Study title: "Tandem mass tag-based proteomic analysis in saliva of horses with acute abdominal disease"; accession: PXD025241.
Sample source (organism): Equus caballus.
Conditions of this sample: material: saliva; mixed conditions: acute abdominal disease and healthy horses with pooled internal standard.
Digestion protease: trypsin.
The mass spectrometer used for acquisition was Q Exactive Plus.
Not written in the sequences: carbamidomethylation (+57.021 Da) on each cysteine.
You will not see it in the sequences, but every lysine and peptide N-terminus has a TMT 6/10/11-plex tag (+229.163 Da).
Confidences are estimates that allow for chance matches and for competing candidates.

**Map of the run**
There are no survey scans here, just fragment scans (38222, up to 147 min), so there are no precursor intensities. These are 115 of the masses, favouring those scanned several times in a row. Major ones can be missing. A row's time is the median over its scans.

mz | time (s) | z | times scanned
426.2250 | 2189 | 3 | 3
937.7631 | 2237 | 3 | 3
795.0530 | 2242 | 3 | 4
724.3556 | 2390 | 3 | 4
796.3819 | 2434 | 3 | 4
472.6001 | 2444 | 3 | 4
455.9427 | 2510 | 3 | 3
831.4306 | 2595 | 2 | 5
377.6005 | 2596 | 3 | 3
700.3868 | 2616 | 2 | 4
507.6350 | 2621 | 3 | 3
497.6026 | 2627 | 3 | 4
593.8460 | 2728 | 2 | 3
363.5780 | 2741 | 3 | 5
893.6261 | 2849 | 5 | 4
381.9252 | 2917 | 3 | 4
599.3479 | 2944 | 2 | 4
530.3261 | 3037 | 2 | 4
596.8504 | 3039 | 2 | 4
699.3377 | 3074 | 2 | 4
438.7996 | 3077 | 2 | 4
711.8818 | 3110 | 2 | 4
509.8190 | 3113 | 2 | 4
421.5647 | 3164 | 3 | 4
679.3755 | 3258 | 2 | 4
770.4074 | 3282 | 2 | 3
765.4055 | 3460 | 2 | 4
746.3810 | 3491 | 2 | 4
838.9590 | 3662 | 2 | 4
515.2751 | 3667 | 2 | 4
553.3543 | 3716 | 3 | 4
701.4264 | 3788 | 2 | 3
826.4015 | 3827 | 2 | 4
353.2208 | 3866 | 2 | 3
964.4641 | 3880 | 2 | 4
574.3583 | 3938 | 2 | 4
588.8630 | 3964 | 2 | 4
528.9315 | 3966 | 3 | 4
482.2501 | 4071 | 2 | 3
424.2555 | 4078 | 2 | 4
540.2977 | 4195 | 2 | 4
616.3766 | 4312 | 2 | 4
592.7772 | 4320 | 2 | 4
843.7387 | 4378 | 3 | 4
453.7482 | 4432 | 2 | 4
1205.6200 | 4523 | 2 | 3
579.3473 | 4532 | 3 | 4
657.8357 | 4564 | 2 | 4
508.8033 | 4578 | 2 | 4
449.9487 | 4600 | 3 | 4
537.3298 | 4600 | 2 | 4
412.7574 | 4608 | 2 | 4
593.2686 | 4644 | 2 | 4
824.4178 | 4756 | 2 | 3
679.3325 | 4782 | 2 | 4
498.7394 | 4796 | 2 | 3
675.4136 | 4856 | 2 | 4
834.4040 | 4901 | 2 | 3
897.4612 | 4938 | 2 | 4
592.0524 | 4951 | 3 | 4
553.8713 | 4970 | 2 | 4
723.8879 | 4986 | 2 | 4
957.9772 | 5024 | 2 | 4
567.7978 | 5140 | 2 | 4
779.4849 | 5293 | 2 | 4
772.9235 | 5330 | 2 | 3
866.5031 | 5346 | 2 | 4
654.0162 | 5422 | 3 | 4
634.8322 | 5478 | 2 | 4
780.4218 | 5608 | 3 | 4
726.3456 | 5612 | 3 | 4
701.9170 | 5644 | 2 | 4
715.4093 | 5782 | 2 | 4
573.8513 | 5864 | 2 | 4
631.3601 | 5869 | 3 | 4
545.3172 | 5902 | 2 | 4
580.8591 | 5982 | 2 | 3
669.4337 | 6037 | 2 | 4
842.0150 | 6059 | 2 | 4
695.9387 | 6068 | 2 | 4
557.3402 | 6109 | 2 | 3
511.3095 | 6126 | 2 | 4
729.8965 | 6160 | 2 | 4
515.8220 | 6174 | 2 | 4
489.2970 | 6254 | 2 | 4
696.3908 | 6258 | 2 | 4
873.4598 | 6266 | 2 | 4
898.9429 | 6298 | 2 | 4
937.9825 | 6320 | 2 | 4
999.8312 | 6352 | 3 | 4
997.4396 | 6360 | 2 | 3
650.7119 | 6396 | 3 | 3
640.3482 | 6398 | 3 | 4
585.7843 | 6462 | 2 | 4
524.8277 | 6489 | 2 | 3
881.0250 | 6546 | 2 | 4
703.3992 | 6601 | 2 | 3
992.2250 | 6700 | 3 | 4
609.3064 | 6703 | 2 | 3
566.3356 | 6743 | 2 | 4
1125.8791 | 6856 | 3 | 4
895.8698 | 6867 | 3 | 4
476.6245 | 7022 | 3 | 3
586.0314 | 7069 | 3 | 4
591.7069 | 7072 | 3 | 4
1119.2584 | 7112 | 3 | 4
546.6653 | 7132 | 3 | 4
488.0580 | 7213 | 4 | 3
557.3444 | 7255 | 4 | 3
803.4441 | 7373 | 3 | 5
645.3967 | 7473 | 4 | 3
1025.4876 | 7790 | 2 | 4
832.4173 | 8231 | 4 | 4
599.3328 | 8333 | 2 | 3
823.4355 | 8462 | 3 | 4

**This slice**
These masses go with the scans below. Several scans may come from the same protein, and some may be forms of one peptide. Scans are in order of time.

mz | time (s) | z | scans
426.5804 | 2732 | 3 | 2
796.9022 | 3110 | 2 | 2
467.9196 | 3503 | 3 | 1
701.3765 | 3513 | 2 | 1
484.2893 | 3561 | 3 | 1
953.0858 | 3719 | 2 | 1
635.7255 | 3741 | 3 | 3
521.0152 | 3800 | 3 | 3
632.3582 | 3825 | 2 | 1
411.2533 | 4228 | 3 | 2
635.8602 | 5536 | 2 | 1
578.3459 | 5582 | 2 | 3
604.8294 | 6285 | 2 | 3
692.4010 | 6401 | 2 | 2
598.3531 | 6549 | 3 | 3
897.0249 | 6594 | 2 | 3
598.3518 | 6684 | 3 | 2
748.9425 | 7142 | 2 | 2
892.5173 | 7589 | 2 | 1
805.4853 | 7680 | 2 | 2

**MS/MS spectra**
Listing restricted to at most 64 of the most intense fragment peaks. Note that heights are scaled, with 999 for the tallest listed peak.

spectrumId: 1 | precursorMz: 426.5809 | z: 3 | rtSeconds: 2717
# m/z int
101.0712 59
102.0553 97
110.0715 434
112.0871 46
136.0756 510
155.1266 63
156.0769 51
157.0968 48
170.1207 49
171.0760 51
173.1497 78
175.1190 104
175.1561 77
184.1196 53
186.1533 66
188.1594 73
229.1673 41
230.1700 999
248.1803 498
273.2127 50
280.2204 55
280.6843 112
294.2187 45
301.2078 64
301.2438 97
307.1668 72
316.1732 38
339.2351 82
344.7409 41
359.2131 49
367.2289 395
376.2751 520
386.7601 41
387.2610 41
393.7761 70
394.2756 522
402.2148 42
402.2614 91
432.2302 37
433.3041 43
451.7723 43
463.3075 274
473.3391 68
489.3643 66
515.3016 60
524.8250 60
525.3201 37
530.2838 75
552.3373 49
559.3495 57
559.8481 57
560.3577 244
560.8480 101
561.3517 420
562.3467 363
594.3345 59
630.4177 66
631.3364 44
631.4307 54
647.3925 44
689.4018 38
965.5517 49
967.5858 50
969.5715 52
Peak labels: 376.2751 (y1 +K), 463.3075 (y2 +S), 560.3577 (y3 +P), 280.6843 (y3++), 647.3925 (y4 +S), 367.2289 (b1 +H), 184.1196 (b1++), 631.3364 (b3 +YT), 316.1732 (b3++), 307.1668 (b3-H2O++), 339.2351 (a1), 110.0715 (immonium H), 136.0756 (immonium Y), 230.1700 (tag ion)
Best match: HYTSPSK (confidence 98%)

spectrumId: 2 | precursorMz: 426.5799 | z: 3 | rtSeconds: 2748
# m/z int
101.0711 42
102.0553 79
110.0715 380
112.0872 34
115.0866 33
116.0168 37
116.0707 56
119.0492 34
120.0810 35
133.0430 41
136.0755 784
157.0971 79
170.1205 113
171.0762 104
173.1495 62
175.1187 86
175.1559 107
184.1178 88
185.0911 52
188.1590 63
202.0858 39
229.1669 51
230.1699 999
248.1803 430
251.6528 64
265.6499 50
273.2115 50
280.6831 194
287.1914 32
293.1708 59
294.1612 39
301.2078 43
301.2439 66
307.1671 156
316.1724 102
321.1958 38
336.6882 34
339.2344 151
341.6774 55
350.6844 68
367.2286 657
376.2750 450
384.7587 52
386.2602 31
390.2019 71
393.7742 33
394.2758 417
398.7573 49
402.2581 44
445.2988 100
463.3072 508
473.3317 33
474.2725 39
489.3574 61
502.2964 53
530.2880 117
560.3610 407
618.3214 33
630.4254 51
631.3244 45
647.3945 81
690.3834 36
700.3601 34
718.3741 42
The same precursor as scan 1. Shared peaks include scan 1's b1, b1++, b3++, y1, y2, y3, y3++ and y4.
Peak labels: 376.2750 (y1 +K), 463.3072 (y2 +S), 560.3610 (y3 +P), 280.6831 (y3++), 647.3945 (y4 +S), 367.2286 (b1 +H), 184.1178 (b1++), 530.2880 (b2 +Y), 265.6499 (b2++), 316.1724 (b3++ +T), 718.3741 (b4 +S), 445.2988 (y2-H2O), 307.1671 (b3-H2O++), 700.3601 (b4-H2O), 350.6844 (b4-H2O++), 339.2344 (a1), 502.2964 (a2), 157.0971 (internal SP-CO), 185.0911 (internal SP), 110.0715 (immonium H), 136.0755 (immonium Y), 230.1699 (tag ion)
Best match: HYTSPSK (confidence 98%)

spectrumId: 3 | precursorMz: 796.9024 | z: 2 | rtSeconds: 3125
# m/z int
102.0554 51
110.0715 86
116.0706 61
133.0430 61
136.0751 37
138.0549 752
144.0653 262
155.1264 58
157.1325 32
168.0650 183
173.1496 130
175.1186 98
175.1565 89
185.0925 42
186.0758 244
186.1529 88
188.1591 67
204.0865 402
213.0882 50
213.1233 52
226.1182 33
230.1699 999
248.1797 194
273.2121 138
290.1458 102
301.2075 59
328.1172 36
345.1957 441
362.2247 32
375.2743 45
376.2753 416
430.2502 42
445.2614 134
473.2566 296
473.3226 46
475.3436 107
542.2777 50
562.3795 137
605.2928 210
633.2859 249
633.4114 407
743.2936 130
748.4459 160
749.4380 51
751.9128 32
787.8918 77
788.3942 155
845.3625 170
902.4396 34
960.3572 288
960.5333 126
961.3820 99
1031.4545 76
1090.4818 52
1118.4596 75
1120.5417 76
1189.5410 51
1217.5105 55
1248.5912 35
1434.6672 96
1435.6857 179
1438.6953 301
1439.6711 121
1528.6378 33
Peak labels: 376.2753 (y1 +K), 475.3436 (y2 +V), 562.3795 (y3 +S), 633.4114 (y4 +A), 748.4459 (y5 +D), 960.5333 (y7 +PD), 1120.5417 (y8 +C), 1248.5912 (y9 +Q), 345.1957 (b1 +D), 473.2566 (b2 +Q), 633.2859 (b3 +C), 845.3625 (b5 +PD), 1118.4596 (b8 +DAS), 1217.5105 (b9 +V), 445.2614 (a2), 605.2928 (a3), 1189.5410 (a9), 787.8918 (precursor-H2O++), 788.3942 (precursor-NH3++), 133.0430 (immonium C(cam)), 230.1699 (tag ion)
Best match: DQCPDDASVK (confidence 99%)

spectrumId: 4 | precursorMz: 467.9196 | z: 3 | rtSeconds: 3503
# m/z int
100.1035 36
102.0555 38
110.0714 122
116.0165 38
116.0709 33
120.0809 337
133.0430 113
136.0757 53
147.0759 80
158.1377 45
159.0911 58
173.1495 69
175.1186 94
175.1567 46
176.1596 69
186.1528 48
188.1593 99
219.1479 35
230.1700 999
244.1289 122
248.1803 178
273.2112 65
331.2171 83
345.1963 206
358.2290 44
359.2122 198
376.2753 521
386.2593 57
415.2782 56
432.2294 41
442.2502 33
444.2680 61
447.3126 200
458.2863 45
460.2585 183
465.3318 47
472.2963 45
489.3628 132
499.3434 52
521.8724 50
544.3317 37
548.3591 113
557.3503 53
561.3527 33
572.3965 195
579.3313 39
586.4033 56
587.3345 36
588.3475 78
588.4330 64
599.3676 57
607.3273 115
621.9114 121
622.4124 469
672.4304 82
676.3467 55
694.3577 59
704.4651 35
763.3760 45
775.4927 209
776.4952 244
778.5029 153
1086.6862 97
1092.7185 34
Peak labels: 376.2753 (y1 +K), 447.3126 (y2 +A), 548.3591 (y3 +T), 359.2122 (b1 +E), 460.2585 (b2 +T), 607.3273 (b3 +F), 694.3577 (b4 +S), 442.2502 (b2-H2O), 676.3467 (b4-H2O), 331.2171 (a1), 579.3313 (a3), 102.0555 (immonium E), 120.0809 (immonium F), 133.0430 (immonium C(cam)), 230.1700 (tag ion)
Best match: ETFSCTAK (confidence 99%)

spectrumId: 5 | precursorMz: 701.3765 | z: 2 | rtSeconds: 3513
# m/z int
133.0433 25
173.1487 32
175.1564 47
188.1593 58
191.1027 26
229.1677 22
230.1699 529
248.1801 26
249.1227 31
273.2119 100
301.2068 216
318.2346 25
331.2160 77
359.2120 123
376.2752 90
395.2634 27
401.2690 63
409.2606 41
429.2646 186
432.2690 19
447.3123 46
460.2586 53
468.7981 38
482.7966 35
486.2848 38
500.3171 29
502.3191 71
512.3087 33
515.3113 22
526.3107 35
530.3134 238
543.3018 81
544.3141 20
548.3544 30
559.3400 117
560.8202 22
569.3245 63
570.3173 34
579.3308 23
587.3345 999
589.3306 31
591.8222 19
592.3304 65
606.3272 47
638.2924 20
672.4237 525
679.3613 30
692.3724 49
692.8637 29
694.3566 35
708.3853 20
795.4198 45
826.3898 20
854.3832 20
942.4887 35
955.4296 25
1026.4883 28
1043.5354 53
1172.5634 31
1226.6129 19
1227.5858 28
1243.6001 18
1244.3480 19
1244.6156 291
Same neutral mass as scan 4, at another charge and at about the same time. Shared peaks include scan 4's b1, b2, b4, y1, y2 and y3.
Peak labels: 376.2752 (y1 +K), 447.3123 (y2 +A), 548.3544 (y3 +T), 708.3853 (y4 +C), 795.4198 (y5 +S), 942.4887 (y6 +F), 1043.5354 (y7 +T), 359.2120 (b1 +E), 460.2586 (b2 +T), 694.3566 (b4 +FS), 854.3832 (b5 +C), 955.4296 (b6 +T), 1026.4883 (b7 +A), 331.2160 (a1), 432.2690 (a2), 579.3308 (a3), 826.3898 (a5), 692.3724 (precursor-H2O++), 692.8637 (precursor-NH3++), 133.0433 (immonium C(cam)), 230.1699 (tag ion)
Best match: ETFSCTAK (confidence 99%)

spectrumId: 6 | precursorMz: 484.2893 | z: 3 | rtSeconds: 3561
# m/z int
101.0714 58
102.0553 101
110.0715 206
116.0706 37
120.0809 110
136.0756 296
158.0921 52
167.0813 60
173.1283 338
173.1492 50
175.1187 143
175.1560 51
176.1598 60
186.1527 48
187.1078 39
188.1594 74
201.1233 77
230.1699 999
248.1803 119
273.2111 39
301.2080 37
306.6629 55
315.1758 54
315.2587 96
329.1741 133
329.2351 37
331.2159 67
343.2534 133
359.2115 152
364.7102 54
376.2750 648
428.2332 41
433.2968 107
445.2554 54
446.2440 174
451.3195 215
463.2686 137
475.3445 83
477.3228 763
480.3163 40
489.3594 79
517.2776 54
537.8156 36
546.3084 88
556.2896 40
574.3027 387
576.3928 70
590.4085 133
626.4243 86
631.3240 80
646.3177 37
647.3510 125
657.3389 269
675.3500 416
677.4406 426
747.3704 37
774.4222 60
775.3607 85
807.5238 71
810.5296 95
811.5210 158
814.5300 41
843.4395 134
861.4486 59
Peak labels: 376.2750 (y1 +K), 477.3228 (y2 +T), 590.4085 (y3 +I), 677.4406 (y4 +S), 359.2115 (b1 +E), 446.2440 (b2 +S), 574.3027 (b3 +Q), 675.3500 (b4 +T), 774.4222 (b5 +V), 861.4486 (b6 +S), 537.8156 (y8-H2O++), 428.2332 (b2-H2O), 556.2896 (b3-H2O), 657.3389 (b4-H2O), 843.4395 (b6-H2O), 331.2159 (a1), 546.3084 (a3), 647.3510 (a4), 173.1283 (internal TV-CO), 187.1078 (internal VS), 201.1233 (internal TV), 101.0714 (immonium Q), 102.0553 (immonium E), 230.1699 (tag ion)
Best match: ESQTVSITK (confidence 99%)

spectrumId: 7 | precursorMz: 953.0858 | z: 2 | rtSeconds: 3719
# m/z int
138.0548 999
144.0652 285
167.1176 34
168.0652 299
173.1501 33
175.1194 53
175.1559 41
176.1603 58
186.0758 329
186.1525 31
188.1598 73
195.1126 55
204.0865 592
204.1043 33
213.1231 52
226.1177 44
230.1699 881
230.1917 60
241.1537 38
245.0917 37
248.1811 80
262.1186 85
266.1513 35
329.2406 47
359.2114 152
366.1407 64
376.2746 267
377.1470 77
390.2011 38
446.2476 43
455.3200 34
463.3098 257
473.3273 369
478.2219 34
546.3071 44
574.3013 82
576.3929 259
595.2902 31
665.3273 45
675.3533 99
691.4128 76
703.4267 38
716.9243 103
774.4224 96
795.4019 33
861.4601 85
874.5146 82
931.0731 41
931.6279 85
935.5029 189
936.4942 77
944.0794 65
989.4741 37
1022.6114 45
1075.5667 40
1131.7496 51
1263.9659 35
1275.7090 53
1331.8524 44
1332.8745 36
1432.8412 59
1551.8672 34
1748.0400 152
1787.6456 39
Against scan 6, the neutral mass is about 454.31 Da heavier. Shared peaks include that scan's b1, b2, b3, b4, b5, b6 and y1. Moved by the same mass: scan 6's y2 to 931.6279 (y4 here), y4 to 1131.7496 (y6 here).
Peak labels: 376.2746 (y1 +K), 473.3273 (y2 +P), 931.6279 (y4 +TK), 1131.7496 (y6 +SI), 1331.8524 (y8 +TV), 359.2114 (b1 +E), 446.2476 (b2 +S), 574.3013 (b3 +Q), 675.3533 (b4 +T), 774.4224 (b5 +V), 861.4601 (b6 +S), 1075.5667 (b8 +IT), 1432.8412 (b9 +K), 716.9243 (b9++), 455.3200 (y2-H2O), 546.3071 (a3), 944.0794 (precursor-H2O++), 230.1699 (tag ion)
Best match: ESQTVSITKPK (confidence 99%)

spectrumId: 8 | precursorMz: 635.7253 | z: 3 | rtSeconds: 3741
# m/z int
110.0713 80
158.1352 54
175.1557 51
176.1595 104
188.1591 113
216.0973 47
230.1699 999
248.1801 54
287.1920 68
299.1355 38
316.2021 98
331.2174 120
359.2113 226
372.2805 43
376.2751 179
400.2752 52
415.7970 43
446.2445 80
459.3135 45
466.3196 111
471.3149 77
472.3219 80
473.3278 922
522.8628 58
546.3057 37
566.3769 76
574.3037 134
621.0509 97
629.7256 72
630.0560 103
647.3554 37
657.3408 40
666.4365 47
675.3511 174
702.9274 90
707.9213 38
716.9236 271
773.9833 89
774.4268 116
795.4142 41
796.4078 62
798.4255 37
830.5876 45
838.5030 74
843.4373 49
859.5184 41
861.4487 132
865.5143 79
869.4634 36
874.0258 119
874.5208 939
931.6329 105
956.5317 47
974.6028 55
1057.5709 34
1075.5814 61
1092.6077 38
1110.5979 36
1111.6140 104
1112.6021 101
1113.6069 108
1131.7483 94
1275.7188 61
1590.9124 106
The same neutral mass as scan 7, in a different charge state and at about the same time. Shared peaks include that scan's b4, b6, b8, b9++, y1, y2, y4 and y6.
Peak labels: 376.2751 (y1 +K), 473.3278 (y2 +P), 830.5876 (y3 +K), 415.7970 (y3++), 931.6329 (y4 +T), 466.3196 (y4++), 522.8628 (y5++ +I), 1131.7483 (y6 +S), 566.3769 (y6++), 666.4365 (y8++ +TV), 773.9833 (y10++ +SQ), 359.2113 (b1 +E), 446.2445 (b2 +S), 574.3037 (b3 +Q), 675.3511 (b4 +T), 861.4487 (b6 +VS), 1075.5814 (b8 +IT), 716.9236 (b9++ +K), 657.3408 (b4-H2O), 843.4373 (b6-H2O), 956.5317 (b7-H2O), 1057.5709 (b8-H2O), 707.9213 (b9-H2O++), 331.2174 (a1), 546.3057 (a3), 647.3554 (a4), 629.7256 (precursor-H2O+++), 630.0560 (precursor-NH3+++), 216.0973 (internal SQ), 459.3135 (internal TK), 230.1699 (tag ion)
Best match: ESQTVSITKPK (confidence 99%)

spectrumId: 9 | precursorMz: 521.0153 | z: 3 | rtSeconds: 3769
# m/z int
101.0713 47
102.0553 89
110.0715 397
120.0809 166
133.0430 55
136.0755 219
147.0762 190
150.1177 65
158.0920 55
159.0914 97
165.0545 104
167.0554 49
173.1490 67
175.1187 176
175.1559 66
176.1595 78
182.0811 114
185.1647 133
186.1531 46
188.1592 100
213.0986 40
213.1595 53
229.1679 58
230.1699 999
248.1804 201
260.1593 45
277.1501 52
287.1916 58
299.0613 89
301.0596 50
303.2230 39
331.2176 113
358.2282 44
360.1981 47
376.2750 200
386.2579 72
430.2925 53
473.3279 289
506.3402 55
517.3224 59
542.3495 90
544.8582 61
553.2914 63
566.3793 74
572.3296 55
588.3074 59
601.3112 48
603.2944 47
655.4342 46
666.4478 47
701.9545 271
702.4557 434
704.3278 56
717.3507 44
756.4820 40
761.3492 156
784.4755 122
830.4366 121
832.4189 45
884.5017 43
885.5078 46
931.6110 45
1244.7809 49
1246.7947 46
Against scan 8, the neutral mass is about 344.13 Da lighter. Recurring here: that scan's y1, y2 and y6++. Shifted by that mass, divided by the ion's charge: that scan's b4 to 331.2176 (b1 here), b6 to 517.3224 (b3 here), b9++ to 544.8582 (b6++ here).
Peak labels: 376.2750 (y1 +K), 473.3279 (y2 +P), 566.3793 (y6++), 331.2176 (b1 +T), 430.2925 (b2 +V), 517.3224 (b3 +S), 544.8582 (b6++ +ITK), 303.2230 (a1), 230.1699 (tag ion)
Best match: TVSITKPK (confidence 65%)

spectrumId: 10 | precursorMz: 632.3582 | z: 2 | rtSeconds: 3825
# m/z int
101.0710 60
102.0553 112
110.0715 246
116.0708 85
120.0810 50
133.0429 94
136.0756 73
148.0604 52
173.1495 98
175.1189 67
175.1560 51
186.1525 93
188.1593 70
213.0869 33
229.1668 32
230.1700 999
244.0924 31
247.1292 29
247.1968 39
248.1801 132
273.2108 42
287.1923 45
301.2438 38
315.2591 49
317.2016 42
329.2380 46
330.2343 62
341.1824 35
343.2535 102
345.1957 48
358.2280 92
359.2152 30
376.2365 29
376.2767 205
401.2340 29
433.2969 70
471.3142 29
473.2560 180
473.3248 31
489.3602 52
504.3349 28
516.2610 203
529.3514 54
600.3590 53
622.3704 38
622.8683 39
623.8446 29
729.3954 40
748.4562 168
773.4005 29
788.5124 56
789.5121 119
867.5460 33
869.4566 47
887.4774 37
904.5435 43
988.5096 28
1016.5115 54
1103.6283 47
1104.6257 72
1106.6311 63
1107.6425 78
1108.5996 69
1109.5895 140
Peak labels: 376.2767 (y1 +K), 504.3349 (y2 +Q), 748.4562 (y4 +PF), 287.1923 (b1 +G), 401.2340 (b2 +N), 516.2610 (b3 +D), 623.8446 (precursor-NH3++), 101.0710 (immonium Q), 120.0810 (immonium F), 230.1700 (tag ion)
Best match: GNDPFQK (confidence 55%)

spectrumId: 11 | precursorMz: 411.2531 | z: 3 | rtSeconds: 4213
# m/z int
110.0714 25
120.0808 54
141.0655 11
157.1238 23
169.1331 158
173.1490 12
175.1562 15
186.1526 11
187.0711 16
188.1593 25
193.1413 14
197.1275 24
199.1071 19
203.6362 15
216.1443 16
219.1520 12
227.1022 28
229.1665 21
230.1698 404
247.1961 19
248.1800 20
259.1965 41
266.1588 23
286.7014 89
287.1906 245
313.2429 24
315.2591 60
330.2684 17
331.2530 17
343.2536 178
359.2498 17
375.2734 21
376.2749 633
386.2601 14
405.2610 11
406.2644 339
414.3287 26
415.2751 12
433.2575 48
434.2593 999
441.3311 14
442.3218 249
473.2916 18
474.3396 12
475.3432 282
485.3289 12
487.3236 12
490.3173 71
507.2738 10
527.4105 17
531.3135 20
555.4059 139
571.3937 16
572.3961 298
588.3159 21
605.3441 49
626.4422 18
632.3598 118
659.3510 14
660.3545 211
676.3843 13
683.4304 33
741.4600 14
Peak labels: 376.2749 (y1 +K), 475.3432 (y2 +V), 572.3961 (y3 +P), 286.7014 (y3++), 287.1906 (b1 +G), 434.2593 (b2 +F), 531.3135 (b3 +P), 660.3545 (b4 +E), 359.2498 (y1-NH3), 683.4304 (y4-H2O), 259.1965 (a1), 406.2644 (a2), 632.3598 (a4), 169.1331 (internal PV-CO), 197.1275 (internal PV), 199.1071 (internal PE-CO), 227.1022 (internal PE), 120.0808 (immonium F), 230.1698 (tag ion)
Best match: GFPEPVK (confidence 99%)

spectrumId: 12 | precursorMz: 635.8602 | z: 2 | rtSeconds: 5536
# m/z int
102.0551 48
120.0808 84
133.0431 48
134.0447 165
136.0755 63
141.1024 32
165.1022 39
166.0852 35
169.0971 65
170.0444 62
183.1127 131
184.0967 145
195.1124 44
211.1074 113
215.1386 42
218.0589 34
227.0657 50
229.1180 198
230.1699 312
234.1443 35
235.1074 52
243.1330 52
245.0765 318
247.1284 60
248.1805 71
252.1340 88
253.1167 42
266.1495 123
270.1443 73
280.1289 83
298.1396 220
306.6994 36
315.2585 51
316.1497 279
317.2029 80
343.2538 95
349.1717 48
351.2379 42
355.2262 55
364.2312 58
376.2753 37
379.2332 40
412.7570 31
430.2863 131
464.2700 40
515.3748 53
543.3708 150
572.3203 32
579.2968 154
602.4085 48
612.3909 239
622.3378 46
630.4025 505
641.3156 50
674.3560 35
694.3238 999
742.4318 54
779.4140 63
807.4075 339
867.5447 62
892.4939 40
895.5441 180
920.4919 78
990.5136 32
Peak labels: 134.0447 (y1 +D), 641.3156 (y6), 343.2538 (b1 +L), 430.2863 (b2 +S), 543.3708 (b3 +L), 630.4025 (b4 +S), 895.5441 (b7 +PPA), 245.0765 (y2-H2O), 612.3909 (b4-H2O), 315.2585 (a1), 515.3748 (a3), 602.4085 (a4), 867.5447 (a7), 266.1495 (internal PPA), 379.2332 (internal PPAI), 102.0551 (immonium E), 230.1699 (tag ion)
Best match: LSLSPPAIED (confidence 99%)

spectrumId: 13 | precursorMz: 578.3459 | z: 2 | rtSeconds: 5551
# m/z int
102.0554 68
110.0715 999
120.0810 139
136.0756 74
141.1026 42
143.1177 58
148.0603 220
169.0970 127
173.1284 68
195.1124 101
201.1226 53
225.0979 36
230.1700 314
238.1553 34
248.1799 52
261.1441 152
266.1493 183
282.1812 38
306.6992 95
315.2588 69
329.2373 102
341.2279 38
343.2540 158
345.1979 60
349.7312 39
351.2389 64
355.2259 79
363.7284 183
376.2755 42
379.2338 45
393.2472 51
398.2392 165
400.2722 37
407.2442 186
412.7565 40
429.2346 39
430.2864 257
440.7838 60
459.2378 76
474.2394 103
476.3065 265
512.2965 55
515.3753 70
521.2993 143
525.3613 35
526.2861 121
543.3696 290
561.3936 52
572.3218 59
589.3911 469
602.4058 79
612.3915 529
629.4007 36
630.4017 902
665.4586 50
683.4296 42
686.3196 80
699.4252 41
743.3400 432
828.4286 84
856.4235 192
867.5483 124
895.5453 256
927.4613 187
Against scan 12, this peptide measures about 115.03 Da lighter. Shared peaks include that scan's b1, b2, b3, b4 and b7. Shifted by that mass: scan 12's y6 to 526.2861 (y5 here).
Peak labels: 148.0603 (y1 +E), 261.1441 (y2 +I), 429.2346 (y4 +PA), 526.2861 (y5 +P), 343.2540 (b1 +L), 430.2864 (b2 +S), 543.3696 (b3 +L), 630.4017 (b4 +S), 895.5453 (b7 +PPA), 525.3613 (b3-H2O), 612.3915 (b4-H2O), 315.2588 (a1), 515.3753 (a3), 602.4058 (a4), 867.5483 (a7), 266.1493 (internal PPA), 282.1812 (internal PAI), 379.2338 (internal PPAI), 102.0554 (immonium E), 230.1700 (tag ion)
Best match: LSLSPPAIE (confidence 99%)

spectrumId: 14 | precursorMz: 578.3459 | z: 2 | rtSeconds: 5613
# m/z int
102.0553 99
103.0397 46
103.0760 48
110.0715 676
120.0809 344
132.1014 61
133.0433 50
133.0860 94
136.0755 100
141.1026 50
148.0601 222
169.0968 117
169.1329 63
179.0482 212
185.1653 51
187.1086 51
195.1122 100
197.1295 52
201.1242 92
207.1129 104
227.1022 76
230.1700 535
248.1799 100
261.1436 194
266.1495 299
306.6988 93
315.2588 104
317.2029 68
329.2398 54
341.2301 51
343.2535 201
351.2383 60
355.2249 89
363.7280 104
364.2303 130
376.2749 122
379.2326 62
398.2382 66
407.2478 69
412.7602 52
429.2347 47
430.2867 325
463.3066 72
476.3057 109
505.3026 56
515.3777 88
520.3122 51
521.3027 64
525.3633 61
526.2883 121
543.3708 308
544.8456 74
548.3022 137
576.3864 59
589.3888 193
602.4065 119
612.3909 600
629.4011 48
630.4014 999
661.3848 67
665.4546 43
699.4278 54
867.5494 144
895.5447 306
The same precursor as scan 13. Shared peaks include scan 13's b2, b3, b4, b7, y1, y2, y4 and y5.
Peak labels: 148.0601 (y1 +E), 261.1436 (y2 +I), 429.2347 (y4 +PA), 526.2883 (y5 +P), 343.2535 (b1 +L), 430.2867 (b2 +S), 543.3708 (b3 +L), 630.4014 (b4 +S), 895.5447 (b7 +PPA), 525.3633 (b3-H2O), 612.3909 (b4-H2O), 315.2588 (a1), 515.3777 (a3), 602.4065 (a4), 867.5494 (a7), 266.1495 (internal PPA), 379.2326 (internal PPAI), 102.0553 (immonium E), 230.1700 (tag ion)
Best match: LSLSPPAIE (confidence 99%)

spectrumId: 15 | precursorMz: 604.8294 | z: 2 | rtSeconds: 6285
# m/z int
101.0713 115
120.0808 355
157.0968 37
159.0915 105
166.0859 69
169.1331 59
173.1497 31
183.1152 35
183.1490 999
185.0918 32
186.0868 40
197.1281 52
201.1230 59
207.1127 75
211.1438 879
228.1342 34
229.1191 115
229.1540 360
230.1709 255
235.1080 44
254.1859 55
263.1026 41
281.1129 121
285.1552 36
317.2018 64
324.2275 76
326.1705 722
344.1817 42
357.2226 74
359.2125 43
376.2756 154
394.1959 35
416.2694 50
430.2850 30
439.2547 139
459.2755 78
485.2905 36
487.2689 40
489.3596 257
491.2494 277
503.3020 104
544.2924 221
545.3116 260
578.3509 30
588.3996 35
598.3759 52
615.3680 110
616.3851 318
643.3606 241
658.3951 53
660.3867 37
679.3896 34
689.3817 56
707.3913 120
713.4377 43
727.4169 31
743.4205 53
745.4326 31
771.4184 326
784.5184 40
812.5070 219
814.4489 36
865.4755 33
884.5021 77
Peak labels: -
Best match: none found

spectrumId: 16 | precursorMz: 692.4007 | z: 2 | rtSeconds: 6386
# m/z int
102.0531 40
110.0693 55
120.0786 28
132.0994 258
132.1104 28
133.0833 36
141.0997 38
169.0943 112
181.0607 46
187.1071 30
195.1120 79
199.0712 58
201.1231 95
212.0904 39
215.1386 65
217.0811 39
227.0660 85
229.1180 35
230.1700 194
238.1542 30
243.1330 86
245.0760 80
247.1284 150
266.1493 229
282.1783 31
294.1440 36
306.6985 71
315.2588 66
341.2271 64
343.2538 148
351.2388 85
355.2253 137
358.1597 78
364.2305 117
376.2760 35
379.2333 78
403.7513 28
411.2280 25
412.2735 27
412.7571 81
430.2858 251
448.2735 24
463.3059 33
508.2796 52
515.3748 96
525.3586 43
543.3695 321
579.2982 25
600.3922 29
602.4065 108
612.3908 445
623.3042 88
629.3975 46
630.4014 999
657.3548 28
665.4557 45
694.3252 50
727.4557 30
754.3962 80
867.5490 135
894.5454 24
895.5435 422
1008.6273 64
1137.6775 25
Against scan 12, the neutral mass is about 113.08 Da heavier. Shared peaks include scan 12's b1, b2, b3, b4 and b7. Moved by the same mass: that scan's y1 to 247.1284 (y2 here), y6 to 754.3962 (y7 here).
Peak labels: 132.0994 (y1 +L), 247.1284 (y2 +D), 754.3962 (y7), 343.2538 (b1 +L), 430.2858 (b2 +S), 543.3695 (b3 +L), 630.4014 (b4 +S), 727.4557 (b5 +P), 895.5435 (b7 +PA), 1008.6273 (b8 +I), 1137.6775 (b9 +E), 229.1180 (y2-H2O), 358.1597 (y3-H2O), 412.2735 (b2-H2O), 525.3586 (b3-H2O), 612.3908 (b4-H2O), 315.2588 (a1), 515.3748 (a3), 602.4065 (a4), 867.5490 (a7), 195.1120 (internal PP), 201.1231 (internal SL), 215.1386 (internal IE-CO), 217.0811 (internal ED-CO), 227.0660 (internal ED-H2O), 243.1330 (internal IE), 245.0760 (internal ED), 266.1493 (internal PPA), 282.1783 (internal PAI), 379.2333 (internal PPAI), 508.2796 (internal PPAIE), 623.3042 (internal PPAIED), 230.1700 (tag ion)
Best match: LSLSPPAIEDL (confidence 99%)

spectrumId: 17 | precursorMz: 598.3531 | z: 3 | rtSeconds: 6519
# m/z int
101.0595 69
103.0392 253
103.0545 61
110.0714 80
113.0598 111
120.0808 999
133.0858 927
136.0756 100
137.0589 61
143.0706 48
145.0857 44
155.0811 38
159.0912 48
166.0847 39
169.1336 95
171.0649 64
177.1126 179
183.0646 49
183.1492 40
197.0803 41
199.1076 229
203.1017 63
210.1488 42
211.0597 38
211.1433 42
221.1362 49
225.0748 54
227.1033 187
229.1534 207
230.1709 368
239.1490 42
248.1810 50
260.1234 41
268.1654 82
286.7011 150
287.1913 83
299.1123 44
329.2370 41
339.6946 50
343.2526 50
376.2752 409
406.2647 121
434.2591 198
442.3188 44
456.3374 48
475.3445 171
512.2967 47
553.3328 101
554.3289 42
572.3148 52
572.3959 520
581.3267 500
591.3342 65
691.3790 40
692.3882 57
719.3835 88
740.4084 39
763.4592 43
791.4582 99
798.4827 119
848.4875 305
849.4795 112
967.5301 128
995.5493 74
Against scan 11, the neutral mass is about 561.30 Da heavier. Recurring here: scan 11's b1, b2, y1, y2, y3 and y3++.
Peak labels: 376.2752 (y1 +K), 475.3445 (y2 +V), 572.3959 (y3 +P), 286.7011 (y3++), 798.4827 (y5 +PE), 287.1913 (b1 +G), 434.2591 (b2 +F), 581.3267 (b3 +F), 791.4582 (b5 +PL), 848.4875 (b6 +G), 995.5493 (b7 +F), 406.2647 (a2), 553.3328 (a3), 183.1492 (internal PL-CO), 199.1076 (internal PE-CO), 211.1433 (internal PL), 227.1033 (internal PE), 268.1654 (internal PLG), 120.0808 (immonium F), 230.1709 (tag ion)
Best match: GFFPLGFPEPVK (confidence 99%)

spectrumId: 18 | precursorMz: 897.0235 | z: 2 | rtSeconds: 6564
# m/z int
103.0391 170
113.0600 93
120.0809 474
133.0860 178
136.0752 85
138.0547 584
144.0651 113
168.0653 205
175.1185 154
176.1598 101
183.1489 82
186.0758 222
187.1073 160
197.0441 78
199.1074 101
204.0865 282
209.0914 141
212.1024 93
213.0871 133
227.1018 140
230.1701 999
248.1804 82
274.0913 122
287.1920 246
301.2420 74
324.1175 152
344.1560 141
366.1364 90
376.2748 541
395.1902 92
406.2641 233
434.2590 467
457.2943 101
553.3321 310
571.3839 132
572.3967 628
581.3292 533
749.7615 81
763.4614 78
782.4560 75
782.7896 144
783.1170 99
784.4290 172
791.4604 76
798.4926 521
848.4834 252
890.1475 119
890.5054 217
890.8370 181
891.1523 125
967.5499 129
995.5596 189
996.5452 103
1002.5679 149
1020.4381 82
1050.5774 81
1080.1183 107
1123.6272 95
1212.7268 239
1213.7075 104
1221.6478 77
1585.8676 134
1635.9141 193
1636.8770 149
The same neutral mass as scan 17, in a different charge state. The peaks in common include that scan's b2, b3, b5, b6, b7, y1, y3 and y5.
Peak labels: 376.2748 (y1 +K), 572.3967 (y3 +PV), 798.4926 (y5 +PE), 1002.5679 (y7 +GF), 1212.7268 (y9 +PL), 287.1920 (b1 +G), 434.2590 (b2 +F), 581.3292 (b3 +F), 791.4604 (b5 +PL), 848.4834 (b6 +G), 995.5596 (b7 +F), 1221.6478 (b9 +PE), 406.2641 (a2), 553.3321 (a3), 120.0809 (immonium F), 230.1701 (tag ion)
Best match: GFFPLGFPEPVK (confidence 99%)

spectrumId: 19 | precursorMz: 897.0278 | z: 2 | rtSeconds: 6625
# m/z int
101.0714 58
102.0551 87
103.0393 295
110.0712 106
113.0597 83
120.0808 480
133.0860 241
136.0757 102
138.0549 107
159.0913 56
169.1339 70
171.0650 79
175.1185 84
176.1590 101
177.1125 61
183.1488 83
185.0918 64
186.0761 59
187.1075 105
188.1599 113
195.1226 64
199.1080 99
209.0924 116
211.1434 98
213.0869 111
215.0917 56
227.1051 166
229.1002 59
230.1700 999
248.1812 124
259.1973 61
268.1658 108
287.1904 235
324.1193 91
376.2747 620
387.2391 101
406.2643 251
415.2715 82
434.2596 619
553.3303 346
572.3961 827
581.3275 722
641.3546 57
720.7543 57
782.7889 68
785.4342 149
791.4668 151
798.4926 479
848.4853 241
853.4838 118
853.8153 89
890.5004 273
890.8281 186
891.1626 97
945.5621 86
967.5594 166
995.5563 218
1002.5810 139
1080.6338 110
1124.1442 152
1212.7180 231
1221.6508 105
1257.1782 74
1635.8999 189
The same neutral mass as scan 17, in a different charge state, but 2 min later. Recurring here: that scan's b2, b3, b5, b6, b7, y1, y3 and y5.
Peak labels: 376.2747 (y1 +K), 572.3961 (y3 +PV), 798.4926 (y5 +PE), 945.5621 (y6 +F), 1002.5810 (y7 +G), 1212.7180 (y9 +PL), 287.1904 (b1 +G), 434.2596 (b2 +F), 581.3275 (b3 +F), 791.4668 (b5 +PL), 848.4853 (b6 +G), 995.5563 (b7 +F), 1221.6508 (b9 +PE), 259.1973 (a1), 406.2643 (a2), 553.3303 (a3), 967.5594 (a7), 183.1488 (internal PL-CO), 211.1434 (internal PL), 268.1658 (internal PLG), 102.0551 (immonium E), 120.0808 (immonium F), 230.1700 (tag ion)
Best match: GFFPLGFPEPVK (confidence 99%)

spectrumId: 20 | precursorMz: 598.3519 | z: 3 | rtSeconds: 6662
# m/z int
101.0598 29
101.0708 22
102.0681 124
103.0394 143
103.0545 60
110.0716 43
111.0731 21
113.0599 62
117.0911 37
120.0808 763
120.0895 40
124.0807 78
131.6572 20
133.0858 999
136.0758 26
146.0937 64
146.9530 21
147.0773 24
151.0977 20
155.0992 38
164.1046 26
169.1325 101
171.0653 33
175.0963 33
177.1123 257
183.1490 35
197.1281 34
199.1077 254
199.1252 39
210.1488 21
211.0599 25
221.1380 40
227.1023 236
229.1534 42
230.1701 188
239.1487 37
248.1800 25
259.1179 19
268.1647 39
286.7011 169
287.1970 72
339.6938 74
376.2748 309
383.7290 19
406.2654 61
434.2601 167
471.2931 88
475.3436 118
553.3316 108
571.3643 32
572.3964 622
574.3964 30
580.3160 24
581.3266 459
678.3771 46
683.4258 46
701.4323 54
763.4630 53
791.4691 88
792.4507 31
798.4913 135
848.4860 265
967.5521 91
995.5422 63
Same neutral mass as scan 18, in a different charge state, but 2 min later. The peaks in common include scan 18's b2, b3, b5, b6, b7, y1, y3 and y5.
Peak labels: 376.2748 (y1 +K), 475.3436 (y2 +V), 572.3964 (y3 +P), 286.7011 (y3++), 701.4323 (y4 +E), 798.4913 (y5 +P), 434.2601 (b2 +GF), 581.3266 (b3 +F), 678.3771 (b4 +P), 791.4691 (b5 +L), 848.4860 (b6 +G), 995.5422 (b7 +F), 683.4258 (y4-H2O), 406.2654 (a2), 553.3316 (a3), 169.1325 (internal PV-CO), 197.1281 (internal PV), 199.1077 (internal PE-CO), 227.1023 (internal PE), 268.1647 (internal PLG), 120.0808 (immonium F), 230.1701 (tag ion)
Best match: GFFPLGFPEPVK (confidence 99%)

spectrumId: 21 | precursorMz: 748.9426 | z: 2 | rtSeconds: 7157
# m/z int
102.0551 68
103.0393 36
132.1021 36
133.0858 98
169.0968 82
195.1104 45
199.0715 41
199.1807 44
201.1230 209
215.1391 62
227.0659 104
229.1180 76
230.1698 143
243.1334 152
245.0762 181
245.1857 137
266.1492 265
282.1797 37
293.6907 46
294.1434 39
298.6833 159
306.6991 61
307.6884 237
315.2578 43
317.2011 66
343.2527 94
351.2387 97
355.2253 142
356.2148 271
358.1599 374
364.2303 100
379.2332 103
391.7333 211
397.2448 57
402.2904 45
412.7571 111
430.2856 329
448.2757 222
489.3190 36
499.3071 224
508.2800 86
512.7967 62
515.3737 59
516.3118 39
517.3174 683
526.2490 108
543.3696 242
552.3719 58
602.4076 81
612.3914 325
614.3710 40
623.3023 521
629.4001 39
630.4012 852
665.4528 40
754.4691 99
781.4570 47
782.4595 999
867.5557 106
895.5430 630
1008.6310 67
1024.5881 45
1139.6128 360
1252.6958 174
Compared with scan 16, this peptide measures about 113.08 Da heavier. Shared peaks include that scan's b1, b2, b3, b4, b7, b8 and y1.
Peak labels: 132.1021 (y1 +L), 245.1857 (y2 +L), 343.2527 (b1 +L), 430.2856 (b2 +S), 543.3696 (b3 +L), 630.4012 (b4 +S), 895.5430 (b7 +PPA), 1008.6310 (b8 +I), 1252.6958 (b10 +ED), 612.3914 (b4-H2O), 315.2578 (a1), 402.2904 (a2), 515.3737 (a3), 602.4076 (a4), 266.1492 (internal PPA), 282.1797 (internal PAI), 358.1599 (internal IED), 379.2332 (internal PPAI), 526.2490 (internal PAIED), 623.3023 (internal PPAIED), 102.0551 (immonium E), 230.1698 (tag ion)
Best match: LSLSPPAIEDLL (confidence 99%)

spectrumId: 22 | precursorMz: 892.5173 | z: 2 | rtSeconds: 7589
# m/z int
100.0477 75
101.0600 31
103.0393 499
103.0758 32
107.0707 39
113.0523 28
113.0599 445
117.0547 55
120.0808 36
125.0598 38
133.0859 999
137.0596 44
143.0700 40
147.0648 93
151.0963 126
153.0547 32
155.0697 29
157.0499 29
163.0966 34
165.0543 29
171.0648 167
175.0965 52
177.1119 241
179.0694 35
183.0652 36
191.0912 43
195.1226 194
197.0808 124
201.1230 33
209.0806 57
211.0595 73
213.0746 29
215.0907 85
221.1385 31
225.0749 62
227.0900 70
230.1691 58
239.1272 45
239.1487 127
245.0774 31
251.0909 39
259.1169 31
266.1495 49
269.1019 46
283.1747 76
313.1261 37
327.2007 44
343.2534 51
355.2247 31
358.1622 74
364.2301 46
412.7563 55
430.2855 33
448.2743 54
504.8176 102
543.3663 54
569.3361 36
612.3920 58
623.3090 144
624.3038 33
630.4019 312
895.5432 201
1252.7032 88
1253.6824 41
Compared with scan 21, this peptide measures about 287.15 Da heavier. Recurring here: scan 21's b1, b2, b3, b4, b7 and b10.
Peak labels: 343.2534 (b1 +L), 430.2855 (b2 +S), 543.3663 (b3 +L), 630.4019 (b4 +S), 895.5432 (b7 +PPA), 1252.7032 (b10 +IED), 612.3920 (b4-H2O), 230.1691 (tag ion)
Best match: LSLSPPAIEDLLLSS (confidence 80%)

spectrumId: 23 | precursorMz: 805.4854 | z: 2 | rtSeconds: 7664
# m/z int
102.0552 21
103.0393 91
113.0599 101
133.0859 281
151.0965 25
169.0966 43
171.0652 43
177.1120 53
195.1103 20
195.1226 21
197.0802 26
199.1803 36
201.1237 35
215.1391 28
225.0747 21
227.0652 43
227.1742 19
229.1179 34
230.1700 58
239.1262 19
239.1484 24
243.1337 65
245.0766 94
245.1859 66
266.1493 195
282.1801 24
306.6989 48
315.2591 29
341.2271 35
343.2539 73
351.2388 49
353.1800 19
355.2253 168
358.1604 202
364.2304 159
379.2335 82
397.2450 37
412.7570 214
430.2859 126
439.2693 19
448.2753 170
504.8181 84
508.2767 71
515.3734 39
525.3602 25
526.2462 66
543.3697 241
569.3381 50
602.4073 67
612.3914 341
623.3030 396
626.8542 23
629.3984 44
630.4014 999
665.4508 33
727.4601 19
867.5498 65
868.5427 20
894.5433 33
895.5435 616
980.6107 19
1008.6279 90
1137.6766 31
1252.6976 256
Against scan 21, the neutral mass is about 113.09 Da heavier. Shared peaks include scan 21's b1, b2, b3, b4, b7, b8, b10 and y2.
Peak labels: 245.1859 (y2 +LL), 343.2539 (b1 +L), 430.2859 (b2 +S), 543.3697 (b3 +L), 630.4014 (b4 +S), 727.4601 (b5 +P), 895.5435 (b7 +PA), 1008.6279 (b8 +I), 1137.6766 (b9 +E), 1252.6976 (b10 +D), 227.1742 (y2-H2O), 525.3602 (b3-H2O), 612.3914 (b4-H2O), 315.2591 (a1), 515.3734 (a3), 602.4073 (a4), 867.5498 (a7), 169.0966 (internal PA), 201.1237 (internal SL), 215.1391 (internal IE-CO), 227.0652 (internal ED-H2O), 229.1179 (internal DL), 243.1337 (internal IE), 245.0766 (internal ED), 266.1493 (internal PPA), 282.1801 (internal PAI), 353.1800 (internal SPPA), 358.1604 (internal IED), 379.2335 (internal PPAI), 508.2767 (internal PPAIE), 526.2462 (internal PAIED), 623.3030 (internal PPAIED), 102.0552 (immonium E), 230.1700 (tag ion)
Best match: LSLSPPAIEDLLL (confidence 99%)

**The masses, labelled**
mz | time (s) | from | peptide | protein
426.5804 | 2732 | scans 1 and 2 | HYTSPSK | Ig-like domain-containing protein (H9GZV1)
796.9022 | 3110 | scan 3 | DQCPDDASVK | Ig-like domain-containing protein (H9GZV1)
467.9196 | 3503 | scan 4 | ETFSCTAK | Ig-like domain-containing protein (H9GZV1)
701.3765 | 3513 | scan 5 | ETFSCTAK | Ig-like domain-containing protein (H9GZV1)
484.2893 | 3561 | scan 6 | ESQTVSITK | Ig-like domain-containing protein (H9GZV1)
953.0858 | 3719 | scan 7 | ESQTVSITKPK | Ig-like domain-containing protein (H9GZV1)
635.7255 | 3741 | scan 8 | ESQTVSITKPK | Ig-like domain-containing protein (H9GZV1)
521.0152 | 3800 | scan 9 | TVSITKPK (uncertain) | Ig-like domain-containing protein (H9GZV1), if the peptide is right
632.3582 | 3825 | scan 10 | GNDPFQK (uncertain) | Ig-like domain-containing protein (H9GZV1), if the peptide is right
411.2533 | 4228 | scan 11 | GFPEPVK | Ig-like domain-containing protein (H9GZV1)
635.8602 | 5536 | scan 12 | LSLSPPAIED | Ig-like domain-containing protein (H9GZV1)
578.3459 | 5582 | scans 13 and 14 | LSLSPPAIE | Ig-like domain-containing protein (H9GZV1)
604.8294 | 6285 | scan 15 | not assigned | -
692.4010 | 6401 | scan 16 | LSLSPPAIEDL | Ig-like domain-containing protein (H9GZV1)
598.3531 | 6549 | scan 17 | GFFPLGFPEPVK | Ig-like domain-containing protein (H9GZV1)
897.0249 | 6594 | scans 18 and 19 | GFFPLGFPEPVK | Ig-like domain-containing protein (H9GZV1)
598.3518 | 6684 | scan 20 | GFFPLGFPEPVK | Ig-like domain-containing protein (H9GZV1)
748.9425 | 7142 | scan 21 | LSLSPPAIEDLL | Ig-like domain-containing protein (H9GZV1)
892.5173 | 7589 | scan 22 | LSLSPPAIEDLLLSS (uncertain) | Ig-like domain-containing protein (H9GZV1), if the peptide is right
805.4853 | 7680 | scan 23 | LSLSPPAIEDLLL | Ig-like domain-containing protein (H9GZV1)

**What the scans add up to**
- Scans 1, 2, 3, 4, 5, 6, 7, 8, 11, 12, 13, 14, 16, 17, 18, 19, 20, 21 and 23: 12 peptides of Ig-like domain-containing protein (H9GZV1). These scans cover residues 46-57, 89-98, 103-109, 135-147, 208-215 and 221-231 of its 362 residues. Scans 9, 10 and 22 may belong here too.